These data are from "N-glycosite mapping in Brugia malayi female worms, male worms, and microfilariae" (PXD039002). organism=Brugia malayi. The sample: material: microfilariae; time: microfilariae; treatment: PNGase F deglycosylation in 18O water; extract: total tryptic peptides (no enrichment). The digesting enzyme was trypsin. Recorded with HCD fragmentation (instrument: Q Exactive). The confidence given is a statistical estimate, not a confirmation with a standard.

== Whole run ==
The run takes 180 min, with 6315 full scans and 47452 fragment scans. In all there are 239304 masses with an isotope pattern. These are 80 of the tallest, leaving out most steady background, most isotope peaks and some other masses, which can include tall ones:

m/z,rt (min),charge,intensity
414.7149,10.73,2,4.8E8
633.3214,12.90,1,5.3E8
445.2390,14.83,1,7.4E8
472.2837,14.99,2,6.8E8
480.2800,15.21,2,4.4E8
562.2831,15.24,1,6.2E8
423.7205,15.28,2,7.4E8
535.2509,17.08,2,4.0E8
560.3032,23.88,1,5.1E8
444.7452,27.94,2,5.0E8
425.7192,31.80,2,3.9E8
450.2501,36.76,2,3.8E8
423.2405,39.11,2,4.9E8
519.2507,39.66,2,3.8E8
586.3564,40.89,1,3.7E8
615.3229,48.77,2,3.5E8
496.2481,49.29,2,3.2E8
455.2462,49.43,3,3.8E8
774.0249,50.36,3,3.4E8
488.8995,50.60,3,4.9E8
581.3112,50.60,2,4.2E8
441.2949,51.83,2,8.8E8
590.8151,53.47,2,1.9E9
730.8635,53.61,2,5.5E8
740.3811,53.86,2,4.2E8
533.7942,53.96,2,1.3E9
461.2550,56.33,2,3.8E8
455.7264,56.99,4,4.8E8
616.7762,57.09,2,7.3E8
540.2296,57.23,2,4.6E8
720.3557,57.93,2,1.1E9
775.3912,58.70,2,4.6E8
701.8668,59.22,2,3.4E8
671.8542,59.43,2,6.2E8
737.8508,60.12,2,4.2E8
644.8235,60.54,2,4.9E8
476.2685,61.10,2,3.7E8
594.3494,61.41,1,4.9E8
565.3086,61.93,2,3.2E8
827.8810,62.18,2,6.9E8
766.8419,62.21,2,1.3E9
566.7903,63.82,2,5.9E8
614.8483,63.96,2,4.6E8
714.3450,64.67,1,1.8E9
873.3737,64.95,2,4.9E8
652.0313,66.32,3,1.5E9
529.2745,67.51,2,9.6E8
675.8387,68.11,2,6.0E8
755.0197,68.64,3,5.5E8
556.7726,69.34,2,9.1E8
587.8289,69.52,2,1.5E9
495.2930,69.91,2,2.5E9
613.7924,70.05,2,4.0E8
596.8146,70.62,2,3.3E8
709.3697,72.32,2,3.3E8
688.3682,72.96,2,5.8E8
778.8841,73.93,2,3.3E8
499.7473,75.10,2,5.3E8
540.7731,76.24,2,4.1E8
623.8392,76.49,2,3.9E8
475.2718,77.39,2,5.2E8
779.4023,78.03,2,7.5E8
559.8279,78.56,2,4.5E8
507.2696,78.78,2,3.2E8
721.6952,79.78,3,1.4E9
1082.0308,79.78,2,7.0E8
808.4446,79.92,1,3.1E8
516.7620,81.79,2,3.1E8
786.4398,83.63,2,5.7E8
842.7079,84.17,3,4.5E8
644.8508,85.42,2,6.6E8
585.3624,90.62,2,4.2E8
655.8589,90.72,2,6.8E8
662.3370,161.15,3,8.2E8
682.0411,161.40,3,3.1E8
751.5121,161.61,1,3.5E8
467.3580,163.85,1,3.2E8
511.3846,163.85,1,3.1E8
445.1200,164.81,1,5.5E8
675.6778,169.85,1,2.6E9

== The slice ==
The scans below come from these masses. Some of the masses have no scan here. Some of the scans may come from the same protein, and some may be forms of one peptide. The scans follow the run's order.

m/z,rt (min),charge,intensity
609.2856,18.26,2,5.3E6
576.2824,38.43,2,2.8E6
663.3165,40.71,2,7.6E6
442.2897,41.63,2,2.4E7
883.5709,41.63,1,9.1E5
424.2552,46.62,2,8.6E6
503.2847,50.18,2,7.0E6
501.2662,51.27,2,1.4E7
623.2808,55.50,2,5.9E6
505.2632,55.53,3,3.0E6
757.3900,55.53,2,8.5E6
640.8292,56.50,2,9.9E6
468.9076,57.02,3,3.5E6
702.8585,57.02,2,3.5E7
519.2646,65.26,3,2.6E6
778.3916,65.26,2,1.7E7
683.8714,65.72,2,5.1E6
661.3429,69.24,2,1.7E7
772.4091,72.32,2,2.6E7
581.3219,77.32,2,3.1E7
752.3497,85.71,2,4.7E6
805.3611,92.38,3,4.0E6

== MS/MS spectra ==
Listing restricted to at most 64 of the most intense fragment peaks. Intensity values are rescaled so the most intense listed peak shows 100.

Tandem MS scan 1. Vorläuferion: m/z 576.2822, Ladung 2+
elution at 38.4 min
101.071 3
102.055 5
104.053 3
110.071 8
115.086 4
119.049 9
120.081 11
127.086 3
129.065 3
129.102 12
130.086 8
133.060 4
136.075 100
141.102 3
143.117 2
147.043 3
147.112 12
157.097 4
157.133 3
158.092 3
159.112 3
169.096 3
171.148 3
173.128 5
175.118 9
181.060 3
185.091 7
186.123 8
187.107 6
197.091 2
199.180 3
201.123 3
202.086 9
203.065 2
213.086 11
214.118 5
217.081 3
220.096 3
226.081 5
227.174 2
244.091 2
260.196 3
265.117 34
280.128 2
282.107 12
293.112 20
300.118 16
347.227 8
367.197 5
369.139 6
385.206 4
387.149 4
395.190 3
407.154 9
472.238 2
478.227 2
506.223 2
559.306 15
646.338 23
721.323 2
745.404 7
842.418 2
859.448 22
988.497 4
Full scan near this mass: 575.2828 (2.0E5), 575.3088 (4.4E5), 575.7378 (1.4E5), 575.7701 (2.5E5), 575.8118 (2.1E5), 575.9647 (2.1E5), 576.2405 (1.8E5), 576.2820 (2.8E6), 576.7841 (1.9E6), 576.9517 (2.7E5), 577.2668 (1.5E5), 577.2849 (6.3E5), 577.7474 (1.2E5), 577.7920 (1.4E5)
Proposed peptide: YENVSPDSIK, probability 0.99
Protein: Bm2376 (Bm2376, A0A0H5S420)
Ions assigned:
101.071 3 <?>
102.055 5 <Imm-E>
104.053 3 <?>
110.071 8 <?>
115.086 4 <?>
119.049 9 <?>
120.081 11 <?>
127.086 3 <?>
129.065 3 <?>
129.102 12 <y1-H2O>
130.086 8 <y1-NH3>
133.060 4 <?>
136.075 100 <Imm-Y>
141.102 3 <?>
143.117 2 <?>
147.043 3 <?>
147.112 12 <y1>
157.097 4 <internal SP-CO>
157.133 3 <?>
158.092 3 <?>
159.112 3 <internal VS-CO>
169.096 3 <internal VS-H2O>
171.148 3 <?>
173.128 5 <internal SI-CO>
175.118 9 <?>
181.060 3 <?>
185.091 7 <internal SP>
186.123 8 <internal NV-CO>
187.107 6 <internal VS>
197.091 2 <?>
199.180 3 <?>
201.123 3 <internal SI>
202.086 9 <?>
203.065 2 <internal DS>
213.086 11 <internal PD>
214.118 5 <internal NV>
217.081 3 <?>
220.096 3 <?>
226.081 5 <internal EN-H2O>
227.174 2 <?>
244.091 2 <internal EN>
260.196 3 <y2>
265.117 34 <a2>
280.128 2 <?>
282.107 12 <internal SPD-H2O>
293.112 20 <b2>
300.118 16 <internal SPD>
347.227 8 <y3>
367.197 5 <?>
369.139 6 <?>
385.206 4 <?>
387.149 4 <internal SPDS>
395.190 3 <?>
407.154 9 <b3>
472.238 2 <?>
478.227 2 <a4>
506.223 2 <b4>
559.306 15 <y5>
646.338 23 <y6>
721.323 2 <?>
745.404 7 <y7>
842.418 2 <y8-NH3>
859.448 22 <y8>
988.497 4 <y9>

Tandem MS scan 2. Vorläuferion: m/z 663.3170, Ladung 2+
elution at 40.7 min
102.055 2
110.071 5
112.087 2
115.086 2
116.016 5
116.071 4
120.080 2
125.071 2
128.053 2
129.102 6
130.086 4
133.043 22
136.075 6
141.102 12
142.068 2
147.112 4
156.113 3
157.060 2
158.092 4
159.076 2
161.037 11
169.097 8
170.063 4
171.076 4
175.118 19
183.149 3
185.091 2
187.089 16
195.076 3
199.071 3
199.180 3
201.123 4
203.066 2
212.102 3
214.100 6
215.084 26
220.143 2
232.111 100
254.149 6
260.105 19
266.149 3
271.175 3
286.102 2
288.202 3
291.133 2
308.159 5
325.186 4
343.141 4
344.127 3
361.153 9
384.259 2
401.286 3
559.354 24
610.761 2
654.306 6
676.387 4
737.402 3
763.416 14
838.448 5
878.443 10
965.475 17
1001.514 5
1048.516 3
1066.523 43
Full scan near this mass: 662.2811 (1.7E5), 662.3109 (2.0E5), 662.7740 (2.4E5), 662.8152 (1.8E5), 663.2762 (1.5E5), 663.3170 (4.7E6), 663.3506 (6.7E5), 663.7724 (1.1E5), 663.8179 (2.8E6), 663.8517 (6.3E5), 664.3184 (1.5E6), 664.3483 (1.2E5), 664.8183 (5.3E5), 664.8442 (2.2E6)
Proposed peptide: unassigned

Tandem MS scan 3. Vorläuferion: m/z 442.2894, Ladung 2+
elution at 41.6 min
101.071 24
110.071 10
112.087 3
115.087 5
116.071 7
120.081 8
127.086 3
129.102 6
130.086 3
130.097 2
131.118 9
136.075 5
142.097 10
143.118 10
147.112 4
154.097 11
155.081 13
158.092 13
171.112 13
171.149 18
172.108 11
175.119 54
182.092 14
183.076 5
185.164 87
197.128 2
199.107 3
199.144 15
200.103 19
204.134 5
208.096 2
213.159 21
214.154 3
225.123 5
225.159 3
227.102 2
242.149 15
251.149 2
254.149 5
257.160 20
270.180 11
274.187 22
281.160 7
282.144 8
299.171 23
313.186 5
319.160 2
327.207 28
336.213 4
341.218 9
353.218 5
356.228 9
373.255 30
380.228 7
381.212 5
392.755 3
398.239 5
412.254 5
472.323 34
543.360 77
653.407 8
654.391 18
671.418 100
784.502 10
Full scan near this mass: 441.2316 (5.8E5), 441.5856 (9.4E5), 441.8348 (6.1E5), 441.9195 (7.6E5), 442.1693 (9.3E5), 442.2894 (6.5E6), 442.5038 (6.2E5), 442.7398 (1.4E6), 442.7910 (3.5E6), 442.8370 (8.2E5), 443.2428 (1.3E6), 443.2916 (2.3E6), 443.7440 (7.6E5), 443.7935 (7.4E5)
Proposed peptide: VLQAVVVR, probability 0.99
Protein: Large ribosomal subunit protein uL14 (bma-rpl-23, A0A1P6BQJ4)
Ions assigned:
101.071 24 <Imm-Q>
110.071 10 <?>
112.087 3 <Imm-R-NH3>
115.087 5 <?>
116.071 7 <?>
120.081 8 <?>
127.086 3 <?>
129.102 6 <?>
130.086 3 <?>
130.097 2 <?>
131.118 9 <?>
136.075 5 <?>
142.097 10 <?>
143.118 10 <internal AV-CO>
147.112 4 <?>
154.097 11 <?>
155.081 13 <?>
158.092 13 <y1-NH3>
171.112 13 <internal AV>
171.149 18 <internal VV-CO>
172.108 11 <internal QA-CO>
175.119 54 <y1>
182.092 14 <?>
183.076 5 <?>
185.164 87 <a2>
197.128 2 <?>
199.107 3 <?>
199.144 15 <internal VV>
200.103 19 <internal QA>
204.134 5 <?>
208.096 2 <?>
213.159 21 <b2>
214.154 3 <internal LQ-CO>
225.123 5 <?>
225.159 3 <?>
227.102 2 <?>
242.149 15 <internal LQ>
251.149 2 <?>
254.149 5 <?>
257.160 20 <y2-NH3>
270.180 11 <internal AVV>
274.187 22 <y2>
281.160 7 <?>
282.144 8 <?>
299.171 23 <internal QAV>
313.186 5 <internal LQA>
319.160 2 <?>
327.207 28 <?>
336.213 4 <y6^2>
341.218 9 <b3>
353.218 5 <?>
356.228 9 <y3-NH3>
373.255 30 <y3>
380.228 7 <?>
381.212 5 <?>
392.755 3 <y7^2>
398.239 5 <internal QAVV>
412.254 5 <b4>
472.323 34 <y4>
543.360 77 <y5>
653.407 8 <?>
654.391 18 <y6-NH3>
671.418 100 <y6>
784.502 10 <y7>

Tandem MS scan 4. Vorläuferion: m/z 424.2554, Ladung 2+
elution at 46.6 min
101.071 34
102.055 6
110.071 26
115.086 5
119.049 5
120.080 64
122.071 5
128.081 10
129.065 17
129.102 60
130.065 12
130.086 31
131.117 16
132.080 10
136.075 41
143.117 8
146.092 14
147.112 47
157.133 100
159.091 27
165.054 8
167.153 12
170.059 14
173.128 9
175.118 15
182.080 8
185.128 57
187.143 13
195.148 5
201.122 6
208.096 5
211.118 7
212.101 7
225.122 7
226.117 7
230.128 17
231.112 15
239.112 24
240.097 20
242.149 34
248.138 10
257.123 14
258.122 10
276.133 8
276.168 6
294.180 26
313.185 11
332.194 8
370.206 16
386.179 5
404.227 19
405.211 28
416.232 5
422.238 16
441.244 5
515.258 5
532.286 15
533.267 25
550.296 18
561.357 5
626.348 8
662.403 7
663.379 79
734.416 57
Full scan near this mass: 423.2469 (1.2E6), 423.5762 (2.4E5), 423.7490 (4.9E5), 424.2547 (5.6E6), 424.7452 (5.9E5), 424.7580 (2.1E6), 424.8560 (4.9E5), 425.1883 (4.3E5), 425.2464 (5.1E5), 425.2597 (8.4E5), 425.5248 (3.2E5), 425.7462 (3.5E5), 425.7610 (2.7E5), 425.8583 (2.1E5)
Proposed peptide: LALQQFK, probability 0.99
Protein: CD36 family protein (Bma-scav-3, A0A4E9F492)
Ions assigned:
101.071 34 <Imm-Q>
102.055 6 <?>
110.071 26 <?>
115.086 5 <?>
119.049 5 <?>
120.080 64 <Imm-F>
122.071 5 <?>
128.081 10 <?>
129.065 17 <?>
129.102 60 <y1-H2O>
130.065 12 <?>
130.086 31 <y1-NH3>
131.117 16 <?>
132.080 10 <?>
136.075 41 <?>
143.117 8 <?>
146.092 14 <?>
147.112 47 <y1>
157.133 100 <a2>
159.091 27 <?>
165.054 8 <?>
167.153 12 <?>
170.059 14 <?>
173.128 9 <?>
175.118 15 <?>
182.080 8 <?>
185.128 57 <b2>
187.143 13 <?>
195.148 5 <?>
201.122 6 <?>
208.096 5 <?>
211.118 7 <?>
212.101 7 <?>
225.122 7 <?>
226.117 7 <?>
230.128 17 <?>
231.112 15 <?>
239.112 24 <?>
240.097 20 <?>
242.149 34 <internal LQ>
248.138 10 <internal QF-CO>
257.123 14 <internal QQ>
258.122 10 <?>
276.133 8 <internal QF>
276.168 6 <y2-H2O>
294.180 26 <y2>
313.185 11 <internal ALQ>
332.194 8 <y5^2>
370.206 16 <internal LQQ>
386.179 5 <?>
404.227 19 <y3-H2O>
405.211 28 <y3-NH3>
416.232 5 <?>
422.238 16 <y3>
441.244 5 <internal ALQQ>
515.258 5 <?>
532.286 15 <y4-H2O>
533.267 25 <y4-NH3>
550.296 18 <y4>
561.357 5 <?>
626.348 8 <?>
662.403 7 <?>
663.379 79 <y5>
734.416 57 <y6>

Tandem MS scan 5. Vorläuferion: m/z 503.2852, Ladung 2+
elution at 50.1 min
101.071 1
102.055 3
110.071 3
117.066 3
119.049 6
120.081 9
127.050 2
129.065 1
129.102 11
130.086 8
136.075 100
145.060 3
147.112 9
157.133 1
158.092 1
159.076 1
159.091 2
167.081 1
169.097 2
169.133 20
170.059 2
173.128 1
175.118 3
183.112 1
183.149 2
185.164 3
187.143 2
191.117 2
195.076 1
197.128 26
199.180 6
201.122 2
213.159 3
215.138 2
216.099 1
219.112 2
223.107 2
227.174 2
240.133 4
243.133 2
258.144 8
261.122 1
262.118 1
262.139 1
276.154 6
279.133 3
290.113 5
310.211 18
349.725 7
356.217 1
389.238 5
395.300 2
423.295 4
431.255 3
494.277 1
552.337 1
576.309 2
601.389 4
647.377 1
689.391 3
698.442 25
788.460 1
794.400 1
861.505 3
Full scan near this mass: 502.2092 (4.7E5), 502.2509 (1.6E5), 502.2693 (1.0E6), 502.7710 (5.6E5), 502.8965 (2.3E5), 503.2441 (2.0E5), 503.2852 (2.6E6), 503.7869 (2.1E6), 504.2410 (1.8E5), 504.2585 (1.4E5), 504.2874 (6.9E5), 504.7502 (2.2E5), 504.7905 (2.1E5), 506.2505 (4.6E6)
Proposed peptide: GSYPVLIEK, probability 0.90
Protein: CD36 family protein (Bma-scav-3, A0A4E9F492)
Ions assigned:
101.071 1 <?>
102.055 3 <Imm-E>
110.071 3 <?>
117.066 3 <a2>
119.049 6 <?>
120.081 9 <?>
127.050 2 <b2-H2O>
129.065 1 <?>
129.102 11 <y1-H2O>
130.086 8 <y1-NH3>
136.075 100 <Imm-Y>
145.060 3 <b2>
147.112 9 <y1>
157.133 1 <?>
158.092 1 <?>
159.076 1 <?>
159.091 2 <?>
167.081 1 <?>
169.097 2 <?>
169.133 20 <internal PV-CO>
170.059 2 <?>
173.128 1 <?>
175.118 3 <?>
183.112 1 <?>
183.149 2 <?>
185.164 3 <internal VL-CO>
187.143 2 <?>
191.117 2 <?>
195.076 1 <?>
197.128 26 <internal PV>
199.180 6 <internal LI-CO>
201.122 2 <?>
213.159 3 <internal VL>
215.138 2 <internal IE-CO>
216.099 1 <?>
219.112 2 <?>
223.107 2 <?>
227.174 2 <internal LI>
240.133 4 <?>
243.133 2 <internal IE>
258.144 8 <y2-H2O>
261.122 1 <internal YP>
262.118 1 <?>
262.139 1 <?>
276.154 6 <y2>
279.133 3 <?>
290.113 5 <b3-H2O>
310.211 18 <internal PVL>
349.725 7 <y6^2>
356.217 1 <internal LIE>
389.238 5 <y3>
395.300 2 <?>
423.295 4 <internal PVLI>
431.255 3 <y7^2>
494.277 1 <prec-H2O^2>
552.337 1 <internal PVLIE>
576.309 2 <?>
601.389 4 <y5>
647.377 1 <?>
689.391 3 <?>
698.442 25 <y6>
788.460 1 <?>
794.400 1 <?>
861.505 3 <y7>

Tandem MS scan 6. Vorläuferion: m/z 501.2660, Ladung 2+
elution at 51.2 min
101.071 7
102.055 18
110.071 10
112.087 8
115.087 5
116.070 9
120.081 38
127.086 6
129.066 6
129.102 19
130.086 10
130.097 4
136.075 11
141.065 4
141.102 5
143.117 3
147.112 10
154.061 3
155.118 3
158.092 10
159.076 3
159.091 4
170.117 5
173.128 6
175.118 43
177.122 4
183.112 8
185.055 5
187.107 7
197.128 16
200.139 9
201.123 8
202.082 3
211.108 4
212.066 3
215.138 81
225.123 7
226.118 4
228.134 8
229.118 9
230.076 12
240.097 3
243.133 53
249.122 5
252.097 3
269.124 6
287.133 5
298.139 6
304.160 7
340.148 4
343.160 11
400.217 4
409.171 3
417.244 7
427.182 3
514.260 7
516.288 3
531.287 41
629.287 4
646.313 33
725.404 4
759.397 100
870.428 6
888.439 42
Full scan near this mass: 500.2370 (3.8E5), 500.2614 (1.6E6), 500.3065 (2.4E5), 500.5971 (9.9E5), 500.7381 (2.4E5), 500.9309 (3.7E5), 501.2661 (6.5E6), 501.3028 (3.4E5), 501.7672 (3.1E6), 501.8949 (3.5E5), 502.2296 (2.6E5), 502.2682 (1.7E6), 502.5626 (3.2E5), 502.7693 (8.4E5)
Proposed peptide: IELDNLER, probability 0.99
Protein: NADH dehydrogenase [ubiquinone] iron-sulfur protein 4, mitochondrial (bma-lpd-5, A0A0I9NA81)
Ions assigned:
101.071 7 <?>
102.055 18 <Imm-E>
110.071 10 <?>
112.087 8 <Imm-R-NH3>
115.087 5 <?>
116.070 9 <?>
120.081 38 <?>
127.086 6 <?>
129.066 6 <?>
129.102 19 <?>
130.086 10 <?>
130.097 4 <?>
136.075 11 <?>
141.065 4 <?>
141.102 5 <?>
143.117 3 <?>
147.112 10 <?>
154.061 3 <?>
155.118 3 <?>
158.092 10 <y1-NH3>
159.076 3 <?>
159.091 4 <?>
170.117 5 <?>
173.128 6 <?>
175.118 43 <y1>
177.122 4 <?>
183.112 8 <?>
185.055 5 <?>
187.107 7 <?>
197.128 16 <?>
200.139 9 <internal NL-CO>
201.123 8 <internal LD-CO>
202.082 3 <internal DN-CO>
211.108 4 <?>
212.066 3 <?>
215.138 81 <a2>
225.123 7 <b2-H2O>
226.118 4 <?>
228.134 8 <internal NL>
229.118 9 <internal LD>
230.076 12 <internal DN>
240.097 3 <?>
243.133 53 <b2>
249.122 5 <?>
252.097 3 <?>
269.124 6 <?>
287.133 5 <y2-NH3>
298.139 6 <?>
304.160 7 <y2>
340.148 4 <?>
343.160 11 <internal LDN>
400.217 4 <y3-NH3>
409.171 3 <?>
417.244 7 <y3>
427.182 3 <?>
514.260 7 <y4-NH3>
516.288 3 <?>
531.287 41 <y4>
629.287 4 <y5-NH3>
646.313 33 <y5>
725.404 4 <?>
759.397 100 <y6>
870.428 6 <y7-H2O>
888.439 42 <y7>

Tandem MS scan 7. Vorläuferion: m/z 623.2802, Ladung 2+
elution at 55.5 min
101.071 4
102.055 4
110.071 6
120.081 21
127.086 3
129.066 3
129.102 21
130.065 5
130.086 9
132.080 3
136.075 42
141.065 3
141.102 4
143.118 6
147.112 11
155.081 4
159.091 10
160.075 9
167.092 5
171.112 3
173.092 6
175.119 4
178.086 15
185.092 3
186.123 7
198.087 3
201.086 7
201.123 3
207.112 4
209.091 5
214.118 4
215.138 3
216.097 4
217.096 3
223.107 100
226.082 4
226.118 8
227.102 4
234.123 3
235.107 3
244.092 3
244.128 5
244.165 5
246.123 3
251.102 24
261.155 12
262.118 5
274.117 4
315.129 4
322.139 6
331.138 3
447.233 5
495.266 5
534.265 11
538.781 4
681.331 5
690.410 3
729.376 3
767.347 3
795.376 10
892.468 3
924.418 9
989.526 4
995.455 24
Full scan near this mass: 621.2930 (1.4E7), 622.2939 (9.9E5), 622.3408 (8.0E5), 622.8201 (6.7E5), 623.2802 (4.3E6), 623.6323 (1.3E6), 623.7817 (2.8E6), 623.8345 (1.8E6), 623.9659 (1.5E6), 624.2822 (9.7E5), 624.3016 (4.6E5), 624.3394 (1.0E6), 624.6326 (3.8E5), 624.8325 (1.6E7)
Proposed peptide: SYAENFSWNK, probability 0.99
Protein: NADH dehydrogenase [ubiquinone] iron-sulfur protein 4, mitochondrial (bma-lpd-5, A0A0I9NA81)
Ions assigned:
101.071 4 <?>
102.055 4 <Imm-E>
110.071 6 <?>
120.081 21 <Imm-F>
127.086 3 <?>
129.066 3 <?>
129.102 21 <y1-H2O>
130.065 5 <?>
130.086 9 <y1-NH3>
132.080 3 <?>
136.075 42 <Imm-Y>
141.065 3 <?>
141.102 4 <?>
143.118 6 <?>
147.112 11 <y1>
155.081 4 <?>
159.091 10 <Imm-W>
160.075 9 <?>
167.092 5 <?>
171.112 3 <?>
173.092 6 <internal AE-CO>
175.119 4 <?>
178.086 15 <?>
185.092 3 <?>
186.123 7 <?>
198.087 3 <?>
201.086 7 <internal AE>
201.123 3 <?>
207.112 4 <internal YA-CO>
209.091 5 <?>
214.118 4 <?>
215.138 3 <?>
216.097 4 <internal EN-CO>
217.096 3 <?>
223.107 100 <a2>
226.082 4 <internal EN-H2O>
226.118 8 <?>
227.102 4 <?>
234.123 3 <internal NF-CO>
235.107 3 <internal YA>
244.092 3 <internal EN>
244.128 5 <y2-NH3>
244.165 5 <?>
246.123 3 <internal SW-CO>
251.102 24 <b2>
261.155 12 <y2>
262.118 5 <internal NF>
274.117 4 <internal SW>
315.129 4 <internal AEN>
322.139 6 <b3>
331.138 3 <?>
447.233 5 <y3>
495.266 5 <?>
534.265 11 <y4>
538.781 4 <?>
681.331 5 <y5>
690.410 3 <?>
729.376 3 <?>
767.347 3 <?>
795.376 10 <y6>
892.468 3 <?>
924.418 9 <y7>
989.526 4 <?>
995.455 24 <y8>

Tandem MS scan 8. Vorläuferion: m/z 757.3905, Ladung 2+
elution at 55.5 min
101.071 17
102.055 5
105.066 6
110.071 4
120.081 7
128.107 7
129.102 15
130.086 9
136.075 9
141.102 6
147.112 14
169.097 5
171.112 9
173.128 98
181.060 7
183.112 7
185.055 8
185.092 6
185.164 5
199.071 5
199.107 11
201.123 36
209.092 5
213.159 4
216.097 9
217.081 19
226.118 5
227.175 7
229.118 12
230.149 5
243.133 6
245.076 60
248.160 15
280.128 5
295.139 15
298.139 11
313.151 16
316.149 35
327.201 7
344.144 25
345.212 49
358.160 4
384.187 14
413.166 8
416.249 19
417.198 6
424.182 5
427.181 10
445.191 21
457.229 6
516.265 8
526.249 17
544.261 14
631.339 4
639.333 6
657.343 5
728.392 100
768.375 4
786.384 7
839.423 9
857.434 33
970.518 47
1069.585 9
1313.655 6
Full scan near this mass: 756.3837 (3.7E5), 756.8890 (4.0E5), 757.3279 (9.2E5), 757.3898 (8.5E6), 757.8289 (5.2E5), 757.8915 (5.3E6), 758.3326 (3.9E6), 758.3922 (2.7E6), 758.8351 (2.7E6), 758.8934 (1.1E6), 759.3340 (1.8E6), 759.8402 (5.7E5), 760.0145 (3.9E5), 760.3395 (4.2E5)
Proposed peptide: SIDEVLEPSQAPTK, probability 0.99
Protein: NADH dehydrogenase [ubiquinone] iron-sulfur protein 4, mitochondrial (bma-lpd-5, A0A0I9NA81)
Ions assigned:
101.071 17 <Imm-Q>
102.055 5 <Imm-E>
105.066 6 <?>
110.071 4 <?>
120.081 7 <?>
128.107 7 <?>
129.102 15 <y1-H2O>
130.086 9 <y1-NH3>
136.075 9 <?>
141.102 6 <internal AP-CO>
147.112 14 <y1>
169.097 5 <internal AP>
171.112 9 <internal PT-CO>
173.128 98 <a2>
181.060 7 <?>
183.112 7 <b2-H2O>
185.055 8 <?>
185.092 6 <internal PS>
185.164 5 <internal VL-CO>
199.071 5 <?>
199.107 11 <internal PT>
201.123 36 <b2>
209.092 5 <?>
213.159 4 <internal VL>
216.097 9 <internal SQ>
217.081 19 <internal DE-CO>
226.118 5 <?>
227.175 7 <?>
229.118 12 <internal ID>
230.149 5 <y2-H2O>
243.133 6 <internal LE>
245.076 60 <internal DE>
248.160 15 <y2>
280.128 5 <?>
295.139 15 <internal PSQ-H2O>
298.139 11 <b3-H2O>
313.151 16 <internal PSQ>
316.149 35 <b3>
327.201 7 <y3-H2O>
344.144 25 <internal DEV>
345.212 49 <y3>
358.160 4 <internal IDE>
384.187 14 <internal PSQA>
413.166 8 <?>
416.249 19 <y4>
417.198 6 <a4>
424.182 5 <?>
427.181 10 <b4-H2O>
445.191 21 <b4>
457.229 6 <internal IDEV>
516.265 8 <a5>
526.249 17 <b5-H2O>
544.261 14 <b5>
631.339 4 <y6>
639.333 6 <b6-H2O>
657.343 5 <b6>
728.392 100 <y7>
768.375 4 <b7-H2O>
786.384 7 <b7>
839.423 9 <y8-H2O>
857.434 33 <y8>
970.518 47 <y9>
1069.585 9 <y10>
1313.655 6 <y12>

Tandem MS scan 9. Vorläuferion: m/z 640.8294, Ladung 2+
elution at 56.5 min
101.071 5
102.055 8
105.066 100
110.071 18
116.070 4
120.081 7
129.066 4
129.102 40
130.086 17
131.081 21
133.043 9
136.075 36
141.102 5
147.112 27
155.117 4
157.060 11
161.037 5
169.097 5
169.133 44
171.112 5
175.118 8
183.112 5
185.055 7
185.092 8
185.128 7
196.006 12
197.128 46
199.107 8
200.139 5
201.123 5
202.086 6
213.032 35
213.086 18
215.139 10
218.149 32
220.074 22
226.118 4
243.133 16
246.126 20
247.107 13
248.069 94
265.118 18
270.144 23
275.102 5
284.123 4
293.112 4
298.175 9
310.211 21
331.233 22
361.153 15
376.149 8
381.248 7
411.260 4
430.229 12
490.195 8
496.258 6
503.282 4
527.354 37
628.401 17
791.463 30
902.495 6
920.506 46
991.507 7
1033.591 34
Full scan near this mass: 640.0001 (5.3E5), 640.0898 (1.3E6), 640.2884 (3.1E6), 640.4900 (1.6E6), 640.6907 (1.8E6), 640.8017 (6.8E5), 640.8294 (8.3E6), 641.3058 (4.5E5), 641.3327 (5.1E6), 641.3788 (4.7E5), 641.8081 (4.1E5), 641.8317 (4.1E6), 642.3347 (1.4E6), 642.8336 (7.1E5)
Proposed peptide: SC[Carbamidomethyl]IEYTPVLAK, probability 0.99
Protein: Bm2376 (Bm2376, A0A0H5S420)
Ions assigned:
101.071 5 <?>
102.055 8 <Imm-E>
105.066 100 <?>
110.071 18 <?>
116.070 4 <?>
120.081 7 <?>
129.066 4 <?>
129.102 40 <y1-H2O>
130.086 17 <y1-NH3>
131.081 21 <?>
133.043 9 <Imm-C(cam)>
136.075 36 <Imm-Y>
141.102 5 <?>
147.112 27 <y1>
155.117 4 <?>
157.060 11 <?>
161.037 5 <?>
169.097 5 <?>
169.133 44 <internal PV-CO>
171.112 5 <internal TP-CO>
175.118 8 <?>
183.112 5 <?>
185.055 7 <?>
185.092 8 <?>
185.128 7 <internal LA>
196.006 12 <?>
197.128 46 <internal PV>
199.107 8 <internal TP>
200.139 5 <y2-H2O>
201.123 5 <y2-NH3>
202.086 6 <?>
213.032 35 <?>
213.086 18 <?>
215.139 10 <internal IE-CO>
218.149 32 <y2>
220.074 22 <a2>
226.118 4 <?>
243.133 16 <internal IE>
246.126 20 <?>
247.107 13 <internal YT-H2O>
248.069 94 <b2>
265.118 18 <internal YT>
270.144 23 <?>
275.102 5 <internal EY-H2O>
284.123 4 <?>
293.112 4 <internal EY>
298.175 9 <internal TPV>
310.211 21 <internal PVL>
331.233 22 <y3>
361.153 15 <b3>
376.149 8 <?>
381.248 7 <internal PVLA>
411.260 4 <internal TPVL>
430.229 12 <?>
490.195 8 <b4>
496.258 6 <?>
503.282 4 <?>
527.354 37 <y5>
628.401 17 <y6>
791.463 30 <y7>
902.495 6 <y8-H2O>
920.506 46 <y8>
991.507 7 <?>
1033.591 34 <y9>

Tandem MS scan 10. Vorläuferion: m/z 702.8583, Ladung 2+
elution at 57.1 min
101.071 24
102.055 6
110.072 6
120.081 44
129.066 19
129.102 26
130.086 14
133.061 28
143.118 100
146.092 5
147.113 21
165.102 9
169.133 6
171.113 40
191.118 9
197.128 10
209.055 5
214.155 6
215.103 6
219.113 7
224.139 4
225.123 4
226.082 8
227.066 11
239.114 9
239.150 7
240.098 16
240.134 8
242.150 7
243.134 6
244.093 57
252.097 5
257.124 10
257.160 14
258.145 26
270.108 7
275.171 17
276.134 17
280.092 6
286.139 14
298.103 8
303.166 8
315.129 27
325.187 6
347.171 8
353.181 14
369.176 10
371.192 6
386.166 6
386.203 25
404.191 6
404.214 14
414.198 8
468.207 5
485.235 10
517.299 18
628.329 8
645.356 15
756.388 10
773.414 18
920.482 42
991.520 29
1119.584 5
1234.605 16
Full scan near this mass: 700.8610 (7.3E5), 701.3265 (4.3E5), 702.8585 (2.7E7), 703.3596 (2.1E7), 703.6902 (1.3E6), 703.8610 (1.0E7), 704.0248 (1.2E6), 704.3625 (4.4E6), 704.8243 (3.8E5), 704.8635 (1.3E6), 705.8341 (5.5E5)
Proposed peptide: AVDQAFQQLEQK, probability 0.99
Protein: Receptor expression-enhancing protein (Bm4457, A0A0K0JER4)
Ions assigned:
101.071 24 <Imm-Q>
102.055 6 <Imm-E>
110.072 6 <?>
120.081 44 <Imm-F>
129.066 19 <?>
129.102 26 <y1-H2O>
130.086 14 <y1-NH3>
133.061 28 <?>
143.118 100 <a2>
146.092 5 <?>
147.113 21 <y1>
165.102 9 <?>
169.133 6 <?>
171.113 40 <b2>
191.118 9 <internal AF-CO>
197.128 10 <?>
209.055 5 <?>
214.155 6 <internal QL-CO>
215.103 6 <internal VD>
219.113 7 <internal AF>
224.139 4 <?>
225.123 4 <internal LE-H2O>
226.082 8 <?>
227.066 11 <?>
239.114 9 <?>
239.150 7 <?>
240.098 16 <?>
240.134 8 <?>
242.150 7 <internal QL>
243.134 6 <internal LE>
244.093 57 <internal DQ>
252.097 5 <?>
257.124 10 <internal QQ>
257.160 14 <y2-H2O>
258.145 26 <a3>
270.108 7 <?>
275.171 17 <y2>
276.134 17 <internal FQ>
280.092 6 <?>
286.139 14 <b3>
298.103 8 <?>
303.166 8 <?>
315.129 27 <internal DQA>
325.187 6 <?>
347.171 8 <internal QAF>
353.181 14 <internal QLE-H2O>
369.176 10 <?>
371.192 6 <internal QLE>
386.166 6 <?>
386.203 25 <y3-H2O>
404.191 6 <internal FQQ>
404.214 14 <y3>
414.198 8 <b4>
468.207 5 <b5-NH3>
485.235 10 <b5>
517.299 18 <y4>
628.329 8 <y5-NH3>
645.356 15 <y5>
756.388 10 <y6-NH3>
773.414 18 <y6>
920.482 42 <y7>
991.520 29 <y8>
1119.584 5 <y9>
1234.605 16 <y10>

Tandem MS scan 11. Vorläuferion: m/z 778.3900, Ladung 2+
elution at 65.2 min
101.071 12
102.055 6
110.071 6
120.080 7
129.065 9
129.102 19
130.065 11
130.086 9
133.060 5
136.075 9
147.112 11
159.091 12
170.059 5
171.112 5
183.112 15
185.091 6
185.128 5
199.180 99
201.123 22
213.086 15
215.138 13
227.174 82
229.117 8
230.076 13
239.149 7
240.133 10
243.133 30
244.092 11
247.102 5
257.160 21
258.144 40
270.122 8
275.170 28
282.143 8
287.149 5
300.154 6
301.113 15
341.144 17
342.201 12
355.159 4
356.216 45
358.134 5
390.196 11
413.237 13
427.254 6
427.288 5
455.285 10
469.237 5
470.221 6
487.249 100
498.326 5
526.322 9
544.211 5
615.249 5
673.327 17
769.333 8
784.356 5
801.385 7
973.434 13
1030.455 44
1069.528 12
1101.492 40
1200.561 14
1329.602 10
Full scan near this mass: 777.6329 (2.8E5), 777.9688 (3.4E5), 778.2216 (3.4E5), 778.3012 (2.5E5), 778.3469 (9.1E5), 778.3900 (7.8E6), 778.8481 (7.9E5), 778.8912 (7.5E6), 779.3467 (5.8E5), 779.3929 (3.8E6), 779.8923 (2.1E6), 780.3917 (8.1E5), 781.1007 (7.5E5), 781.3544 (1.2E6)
Proposed peptide: ILEVAGGDQWPDQK, probability 0.99
Protein: Receptor expression-enhancing protein (Bm4457, A0A0K0JER4)
Ions assigned:
101.071 12 <Imm-Q>
102.055 6 <Imm-E>
110.071 6 <?>
120.080 7 <?>
129.065 9 <internal AG>
129.102 19 <y1-H2O>
130.065 11 <?>
130.086 9 <y1-NH3>
133.060 5 <?>
136.075 9 <?>
147.112 11 <y1>
159.091 12 <Imm-W>
170.059 5 <?>
171.112 5 <internal VA>
183.112 15 <?>
185.091 6 <internal PD-CO>
185.128 5 <?>
199.180 99 <a2>
201.123 22 <internal EV-CO>
213.086 15 <internal PD>
215.138 13 <internal LE-CO>
227.174 82 <b2>
229.117 8 <internal EV>
230.076 13 <internal GGD>
239.149 7 <?>
240.133 10 <?>
243.133 30 <internal LE>
244.092 11 <internal DQ>
247.102 5 <?>
257.160 21 <y2-H2O>
258.144 40 <y2-NH3>
270.122 8 <?>
275.170 28 <y2>
282.143 8 <internal EVA-H2O>
287.149 5 <?>
300.154 6 <internal EVA>
301.113 15 <internal GDQ>
341.144 17 <internal PDQ>
342.201 12 <internal LEV>
355.159 4 <?>
356.216 45 <b3>
358.134 5 <internal GGDQ>
390.196 11 <y3>
413.237 13 <internal LEVA>
427.254 6 <?>
427.288 5 <a4>
455.285 10 <b4>
469.237 5 <y4-H2O>
470.221 6 <y4-NH3>
487.249 100 <y4>
498.326 5 <a5>
526.322 9 <b5>
544.211 5 <?>
615.249 5 <?>
673.327 17 <y5>
769.333 8 <?>
784.356 5 <y6-NH3>
801.385 7 <y6>
973.434 13 <y8>
1030.455 44 <y9>
1069.528 12 <b10>
1101.492 40 <y10>
1200.561 14 <y11>
1329.602 10 <y12>

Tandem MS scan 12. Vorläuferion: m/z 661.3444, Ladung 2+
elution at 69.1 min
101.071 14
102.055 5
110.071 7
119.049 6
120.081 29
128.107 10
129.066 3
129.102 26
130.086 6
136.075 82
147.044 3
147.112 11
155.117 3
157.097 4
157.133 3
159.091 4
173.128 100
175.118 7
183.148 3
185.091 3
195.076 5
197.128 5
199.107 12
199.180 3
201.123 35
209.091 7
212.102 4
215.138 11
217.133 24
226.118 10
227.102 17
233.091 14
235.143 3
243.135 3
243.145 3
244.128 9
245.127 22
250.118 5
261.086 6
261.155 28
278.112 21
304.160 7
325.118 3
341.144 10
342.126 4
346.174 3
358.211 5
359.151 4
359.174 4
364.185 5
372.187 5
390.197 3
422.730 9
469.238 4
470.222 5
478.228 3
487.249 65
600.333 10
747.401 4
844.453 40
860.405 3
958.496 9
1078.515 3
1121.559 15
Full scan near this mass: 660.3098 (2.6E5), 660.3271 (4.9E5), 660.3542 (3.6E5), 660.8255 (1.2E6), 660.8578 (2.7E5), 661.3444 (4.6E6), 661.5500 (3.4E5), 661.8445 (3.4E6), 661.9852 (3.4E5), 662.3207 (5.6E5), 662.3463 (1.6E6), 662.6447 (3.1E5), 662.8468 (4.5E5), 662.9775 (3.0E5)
Proposed peptide: TVYNPFLPENK, probability 0.99
Protein: CD36 family protein (Bma-scav-3, A0A4E9F492)
Ions assigned:
101.071 14 <?>
102.055 5 <Imm-E>
110.071 7 <?>
119.049 6 <?>
120.081 29 <Imm-F>
128.107 10 <?>
129.066 3 <?>
129.102 26 <y1-H2O>
130.086 6 <y1-NH3>
136.075 82 <Imm-Y>
147.044 3 <?>
147.112 11 <y1>
155.117 3 <?>
157.097 4 <?>
157.133 3 <?>
159.091 4 <?>
173.128 100 <a2>
175.118 7 <?>
183.148 3 <?>
185.091 3 <?>
195.076 5 <?>
197.128 5 <?>
199.107 12 <internal PE-CO>
199.180 3 <?>
201.123 35 <b2>
209.091 7 <internal PE-H2O>
212.102 4 <internal NP>
215.138 11 <?>
217.133 24 <internal PF-CO>
226.118 10 <?>
227.102 17 <internal PE>
233.091 14 <?>
235.143 3 <?>
243.135 3 <?>
243.145 3 <y2-H2O>
244.128 9 <y2-NH3>
245.127 22 <internal PF>
250.118 5 <internal YN-CO>
261.086 6 <?>
261.155 28 <y2>
278.112 21 <internal YN>
304.160 7 <?>
325.118 3 <?>
341.144 10 <internal PEN>
342.126 4 <?>
346.174 3 <b3-H2O>
358.211 5 <internal PFL>
359.151 4 <?>
359.174 4 <?>
364.185 5 <b3>
372.187 5 <y3-H2O>
390.197 3 <y3>
422.730 9 <y7^2>
469.238 4 <y4-H2O>
470.222 5 <y4-NH3>
478.228 3 <b4>
487.249 65 <y4>
600.333 10 <y5>
747.401 4 <y6>
844.453 40 <y7>
860.405 3 <?>
958.496 9 <y8>
1078.515 3 <?>
1121.559 15 <y9>

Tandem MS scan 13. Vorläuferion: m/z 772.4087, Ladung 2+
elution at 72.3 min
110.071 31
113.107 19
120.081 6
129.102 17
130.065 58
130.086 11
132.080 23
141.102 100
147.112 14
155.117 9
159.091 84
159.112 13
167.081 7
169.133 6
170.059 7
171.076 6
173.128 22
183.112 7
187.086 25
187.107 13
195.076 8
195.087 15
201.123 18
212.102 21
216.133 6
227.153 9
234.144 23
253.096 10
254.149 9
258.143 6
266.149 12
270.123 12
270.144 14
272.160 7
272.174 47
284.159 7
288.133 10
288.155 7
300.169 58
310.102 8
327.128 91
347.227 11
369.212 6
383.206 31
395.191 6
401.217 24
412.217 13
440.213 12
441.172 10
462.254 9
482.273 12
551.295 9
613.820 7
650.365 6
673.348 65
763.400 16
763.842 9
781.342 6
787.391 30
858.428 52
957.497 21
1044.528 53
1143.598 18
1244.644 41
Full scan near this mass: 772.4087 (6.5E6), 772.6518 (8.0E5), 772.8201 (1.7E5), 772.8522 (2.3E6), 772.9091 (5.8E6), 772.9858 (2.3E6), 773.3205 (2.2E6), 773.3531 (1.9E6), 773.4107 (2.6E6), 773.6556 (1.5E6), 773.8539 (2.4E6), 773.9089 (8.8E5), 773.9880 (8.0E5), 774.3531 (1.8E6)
Proposed peptide: IWTVSVANPNDISK, probability 0.99
Protein: CD36 family protein (Bma-scav-3, A0A4E9F492)
Ions assigned:
110.071 31 <?>
113.107 19 <?>
120.081 6 <?>
129.102 17 <y1-H2O>
130.065 58 <?>
130.086 11 <y1-NH3>
132.080 23 <?>
141.102 100 <?>
147.112 14 <y1>
155.117 9 <?>
159.091 84 <Imm-W>
159.112 13 <internal VS-CO>
167.081 7 <?>
169.133 6 <?>
170.059 7 <?>
171.076 6 <?>
173.128 22 <internal TV-CO>
183.112 7 <internal TV-H2O>
187.086 25 <?>
187.107 13 <internal VS>
195.076 8 <?>
195.087 15 <?>
201.123 18 <internal TV>
212.102 21 <internal NP>
216.133 6 <y2-H2O>
227.153 9 <?>
234.144 23 <y2>
253.096 10 <?>
254.149 9 <?>
258.143 6 <internal SVA>
266.149 12 <?>
270.123 12 <internal WT-H2O>
270.144 14 <internal TVS-H2O>
272.160 7 <?>
272.174 47 <a2>
284.159 7 <?>
288.133 10 <internal WT>
288.155 7 <internal TVS>
300.169 58 <b2>
310.102 8 <?>
327.128 91 <internal PND>
347.227 11 <y3>
369.212 6 <?>
383.206 31 <b3-H2O>
395.191 6 <?>
401.217 24 <b3>
412.217 13 <?>
440.213 12 <internal PNDI>
441.172 10 <internal NPND>
462.254 9 <y4>
482.273 12 <b4-H2O>
551.295 9 <?>
613.820 7 <y12-H2O^2>
650.365 6 <?>
673.348 65 <y6>
763.400 16 <prec-H2O^2>
763.842 9 <?>
781.342 6 <?>
787.391 30 <y7>
858.428 52 <y8>
957.497 21 <y9>
1044.528 53 <y10>
1143.598 18 <y11>
1244.644 41 <y12>

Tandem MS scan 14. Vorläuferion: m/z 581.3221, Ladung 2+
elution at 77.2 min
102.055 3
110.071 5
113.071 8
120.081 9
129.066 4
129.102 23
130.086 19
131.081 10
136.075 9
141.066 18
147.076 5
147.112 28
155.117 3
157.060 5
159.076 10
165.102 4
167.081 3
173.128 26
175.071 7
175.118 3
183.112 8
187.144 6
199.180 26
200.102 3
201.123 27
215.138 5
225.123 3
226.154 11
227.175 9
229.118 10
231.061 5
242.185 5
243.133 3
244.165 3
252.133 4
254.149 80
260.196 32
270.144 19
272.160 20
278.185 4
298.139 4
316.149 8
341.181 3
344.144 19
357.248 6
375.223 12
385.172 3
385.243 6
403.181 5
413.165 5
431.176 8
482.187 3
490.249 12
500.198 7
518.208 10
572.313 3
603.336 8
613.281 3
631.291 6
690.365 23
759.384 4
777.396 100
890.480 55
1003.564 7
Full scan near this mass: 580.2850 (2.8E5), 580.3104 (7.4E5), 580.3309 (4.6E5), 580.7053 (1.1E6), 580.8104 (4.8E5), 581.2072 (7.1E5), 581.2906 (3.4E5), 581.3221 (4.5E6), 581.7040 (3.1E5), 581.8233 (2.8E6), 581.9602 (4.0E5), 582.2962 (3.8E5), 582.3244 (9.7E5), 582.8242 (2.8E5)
Proposed peptide: GTIISSLDDLK, probability 0.99
Protein: Receptor expression-enhancing protein (Bm4457, A0A0K0JER4)
Ions assigned:
102.055 3 <?>
110.071 5 <?>
113.071 8 <?>
120.081 9 <?>
129.066 4 <?>
129.102 23 <y1-H2O>
130.086 19 <y1-NH3>
131.081 10 <a2>
136.075 9 <?>
141.066 18 <b2-H2O>
147.076 5 <internal SS-CO>
147.112 28 <y1>
155.117 3 <?>
157.060 5 <internal SS-H2O>
159.076 10 <b2>
165.102 4 <?>
167.081 3 <?>
173.128 26 <internal IS-CO>
175.071 7 <internal SS>
175.118 3 <?>
183.112 8 <internal IS-H2O>
187.144 6 <internal TI-CO>
199.180 26 <internal II-CO>
200.102 3 <?>
201.123 27 <internal IS>
215.138 5 <internal TI>
225.123 3 <?>
226.154 11 <?>
227.175 9 <internal II>
229.118 10 <internal LD>
231.061 5 <internal DD>
242.185 5 <y2-H2O>
243.133 3 <?>
244.165 3 <a3>
252.133 4 <?>
254.149 80 <b3-H2O>
260.196 32 <y2>
270.144 19 <?>
272.160 20 <b3>
278.185 4 <?>
298.139 4 <internal SLD-H2O>
316.149 8 <internal SLD>
341.181 3 <?>
344.144 19 <internal LDD>
357.248 6 <a4>
375.223 12 <y3>
385.172 3 <?>
385.243 6 <b4>
403.181 5 <internal SSLD>
413.165 5 <?>
431.176 8 <internal SLDD>
482.187 3 <?>
490.249 12 <y4>
500.198 7 <?>
518.208 10 <?>
572.313 3 <prec-H2O^2>
603.336 8 <y5>
613.281 3 <?>
631.291 6 <?>
690.365 23 <y6>
759.384 4 <y7-H2O>
777.396 100 <y7>
890.480 55 <y8>
1003.564 7 <y9>

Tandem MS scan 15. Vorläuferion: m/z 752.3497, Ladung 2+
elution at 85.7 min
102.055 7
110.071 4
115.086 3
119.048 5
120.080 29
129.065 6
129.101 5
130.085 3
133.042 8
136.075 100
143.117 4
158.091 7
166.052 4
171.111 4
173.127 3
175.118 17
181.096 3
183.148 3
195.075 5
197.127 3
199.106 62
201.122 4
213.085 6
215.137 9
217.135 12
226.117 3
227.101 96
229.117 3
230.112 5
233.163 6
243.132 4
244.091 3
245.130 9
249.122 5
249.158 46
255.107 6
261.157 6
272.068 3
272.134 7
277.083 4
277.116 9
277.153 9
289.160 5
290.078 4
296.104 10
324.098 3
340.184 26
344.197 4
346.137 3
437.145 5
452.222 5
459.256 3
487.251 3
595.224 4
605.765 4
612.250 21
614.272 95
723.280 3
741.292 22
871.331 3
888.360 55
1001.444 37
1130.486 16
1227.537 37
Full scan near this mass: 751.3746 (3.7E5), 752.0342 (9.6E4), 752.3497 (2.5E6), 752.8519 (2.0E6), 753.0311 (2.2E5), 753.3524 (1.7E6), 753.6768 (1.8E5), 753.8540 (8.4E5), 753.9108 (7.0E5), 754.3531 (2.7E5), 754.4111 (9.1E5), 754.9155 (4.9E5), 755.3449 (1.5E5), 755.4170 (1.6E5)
Proposed peptide: YLPEIFEC[Carbamidomethyl]YNR, probability 0.99
Protein: Bm2376 (Bm2376, A0A0H5S420)
Ions assigned:
102.055 7 <Imm-E>
110.071 4 <?>
115.086 3 <?>
119.048 5 <?>
120.080 29 <Imm-F>
129.065 6 <?>
129.101 5 <?>
130.085 3 <?>
133.042 8 <Imm-C(cam)>
136.075 100 <Imm-Y>
143.117 4 <?>
158.091 7 <y1-NH3>
166.052 4 <?>
171.111 4 <?>
173.127 3 <?>
175.118 17 <y1>
181.096 3 <?>
183.148 3 <?>
195.075 5 <?>
197.127 3 <?>
199.106 62 <internal PE-CO>
201.122 4 <?>
213.085 6 <?>
215.137 9 <internal EI-CO>
217.135 12 <?>
226.117 3 <?>
227.101 96 <internal PE>
229.117 3 <?>
230.112 5 <?>
233.163 6 <internal IF-CO>
243.132 4 <internal EI>
244.091 3 <?>
245.130 9 <?>
249.122 5 <internal FE-CO>
249.158 46 <a2>
255.107 6 <?>
261.157 6 <internal IF>
272.068 3 <internal EC[Carbamidomethyl]-H2O>
272.134 7 <y2-NH3>
277.083 4 <?>
277.116 9 <internal FE>
277.153 9 <b2>
289.160 5 <y2>
290.078 4 <internal EC[Carbamidomethyl]>
296.104 10 <internal C[Carbamidomethyl]Y-CO>
324.098 3 <internal C[Carbamidomethyl]Y>
340.184 26 <internal LPE>
344.197 4 <?>
346.137 3 <?>
437.145 5 <internal FEC[Carbamidomethyl]>
452.222 5 <y3>
459.256 3 <?>
487.251 3 <internal PEIF>
595.224 4 <y4-NH3>
605.765 4 <?>
612.250 21 <y4>
614.272 95 <y9^2>
723.280 3 <y5-H2O>
741.292 22 <y5>
871.331 3 <y6-NH3>
888.360 55 <y6>
1001.444 37 <y7>
1130.486 16 <y8>
1227.537 37 <y9>

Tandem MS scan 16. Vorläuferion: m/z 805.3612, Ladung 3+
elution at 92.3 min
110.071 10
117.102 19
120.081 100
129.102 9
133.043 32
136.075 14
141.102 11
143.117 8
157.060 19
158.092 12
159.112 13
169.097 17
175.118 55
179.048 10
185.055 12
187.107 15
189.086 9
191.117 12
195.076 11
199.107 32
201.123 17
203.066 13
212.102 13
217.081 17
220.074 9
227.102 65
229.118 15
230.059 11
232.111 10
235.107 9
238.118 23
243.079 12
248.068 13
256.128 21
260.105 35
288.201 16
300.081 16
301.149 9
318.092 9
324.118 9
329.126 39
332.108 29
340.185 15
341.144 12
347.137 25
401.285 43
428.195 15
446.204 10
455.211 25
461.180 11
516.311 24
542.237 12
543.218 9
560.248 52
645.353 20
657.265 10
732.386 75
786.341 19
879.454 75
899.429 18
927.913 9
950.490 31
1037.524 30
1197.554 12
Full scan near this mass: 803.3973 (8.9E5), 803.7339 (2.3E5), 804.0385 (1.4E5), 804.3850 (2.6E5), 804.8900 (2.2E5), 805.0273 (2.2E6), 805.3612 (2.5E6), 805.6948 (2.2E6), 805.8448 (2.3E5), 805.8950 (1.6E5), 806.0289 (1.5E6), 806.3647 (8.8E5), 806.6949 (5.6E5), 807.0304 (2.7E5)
Proposed peptide: VC[Carbamidomethyl]SVNPEIDSDC[Carbamidomethyl]SAFSEDLLR at M+1, probability 0.99
Protein: Bm2376 (Bm2376, A0A0H5S420)
Ions assigned:
110.071 10 <?>
117.102 19 <?>
120.081 100 <Imm-F>
129.102 9 <?>
133.043 32 <Imm-C(cam)>
136.075 14 <?>
141.102 11 <?>
143.117 8 <?>
157.060 19 <?>
158.092 12 <y1-NH3>
159.112 13 <internal SV-CO>
169.097 17 <internal SV-H2O>
175.118 55 <y1>
179.048 10 <?>
185.055 12 <internal DS-H2O>
187.107 15 <internal SV>
189.086 9 <internal SE-CO>
191.117 12 <?>
195.076 11 <?>
199.107 32 <internal PE-CO>
201.123 17 <internal ID-CO>
203.066 13 <internal DS>
212.102 13 <internal NP>
217.081 17 <internal SE>
220.074 9 <internal C[Carbamidomethyl]S-CO>
227.102 65 <internal PE>
229.118 15 <internal ID>
230.059 11 <internal C[Carbamidomethyl]S-H2O>
232.111 10 <a2>
235.107 9 <internal FS>
238.118 23 <?>
243.079 12 <?>
248.068 13 <internal C[Carbamidomethyl]S>
256.128 21 <?>
260.105 35 <b2>
288.201 16 <y2>
300.081 16 <internal DSD-H2O>
301.149 9 <internal SVN>
318.092 9 <internal DSD>
324.118 9 <?>
329.126 39 <b3-H2O>
332.108 29 <internal SED>
340.185 15 <internal PEI>
341.144 12 <internal NPE>
347.137 25 <b3>
401.285 43 <y3>
428.195 15 <b4-H2O>
446.204 10 <b4>
455.211 25 <internal PEID>
461.180 11 <internal C[Carbamidomethyl]SVN>
516.311 24 <y4>
542.237 12 <b5-H2O>
543.218 9 <b5-NH3>
560.248 52 <b5>
645.353 20 <y5>
657.265 10 <internal PEIDSD>
732.386 75 <y6>
786.341 19 <b7>
879.454 75 <y7>
899.429 18 <b8>
927.913 9 <?>
950.490 31 <y8>
1037.524 30 <y9>
1197.554 12 <y10>

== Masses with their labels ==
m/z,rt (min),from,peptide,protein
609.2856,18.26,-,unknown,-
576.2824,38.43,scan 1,YENVSPDSIK,Bm2376 (A0A0H5S420)
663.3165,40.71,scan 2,unknown,-
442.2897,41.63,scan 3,VLQAVVVR,bma-rpl-23
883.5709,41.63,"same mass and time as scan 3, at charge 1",VLQAVVVR,bma-rpl-23
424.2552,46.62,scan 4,LALQQFK,Bma-scav-3
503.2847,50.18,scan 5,GSYPVLIEK,Bma-scav-3
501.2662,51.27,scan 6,IELDNLER,bma-lpd-5
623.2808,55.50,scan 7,SYAENFSWNK,bma-lpd-5
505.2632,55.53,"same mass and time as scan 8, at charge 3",SIDEVLEPSQAPTK,bma-lpd-5
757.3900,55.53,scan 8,SIDEVLEPSQAPTK,bma-lpd-5
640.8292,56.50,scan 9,SC[Carbamidomethyl]IEYTPVLAK,Bm2376 (A0A0H5S420)
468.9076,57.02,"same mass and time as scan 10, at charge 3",AVDQAFQQLEQK,Receptor expression-enhancing protein (A0A0K0JER4)
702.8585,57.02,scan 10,AVDQAFQQLEQK,Receptor expression-enhancing protein (A0A0K0JER4)
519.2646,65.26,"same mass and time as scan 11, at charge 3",ILEVAGGDQWPDQK,Receptor expression-enhancing protein (A0A0K0JER4)
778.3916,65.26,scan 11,ILEVAGGDQWPDQK,Receptor expression-enhancing protein (A0A0K0JER4)
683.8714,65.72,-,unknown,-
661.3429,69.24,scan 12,TVYNPFLPENK,Bma-scav-3
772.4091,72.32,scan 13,IWTVSVANPNDISK,Bma-scav-3
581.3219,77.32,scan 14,GTIISSLDDLK,Receptor expression-enhancing protein (A0A0K0JER4)
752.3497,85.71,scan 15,YLPEIFEC[Carbamidomethyl]YNR,Bm2376 (A0A0H5S420)
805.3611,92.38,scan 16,VC[Carbamidomethyl]SVNPEIDSDC[Carbamidomethyl]SAFSEDLLR at M+1,Bm2376 (A0A0H5S420)

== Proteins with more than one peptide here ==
- Scans 1, 9, 15 and 16: 4 peptides of Bm2376 (Bm2376, A0A0H5S420). These scans cover residues 259-269, 771-781, 1205-1225 and 1288-1297 of its 1477 residues.
- Scans 4, 5, 12 and 13: 4 peptides of CD36 family protein (Bma-scav-3, A0A4E9F492). These scans cover residues 68-90, 165-171 and 315-325 of its 507 residues.
- Scans 6, 7 and 8: 3 peptides of NADH dehydrogenase [ubiquinone] iron-sulfur protein 4, mitochondrial (bma-lpd-5, A0A0I9NA81). These scans cover residues 38-51, 100-107 and 162-171 of its 178 residues.
- Scans 10, 11 and 14: 3 peptides of Receptor expression-enhancing protein (Bm4457, A0A0K0JER4). These scans cover residues 6-19, 26-36 and 50-61 of its 192 residues.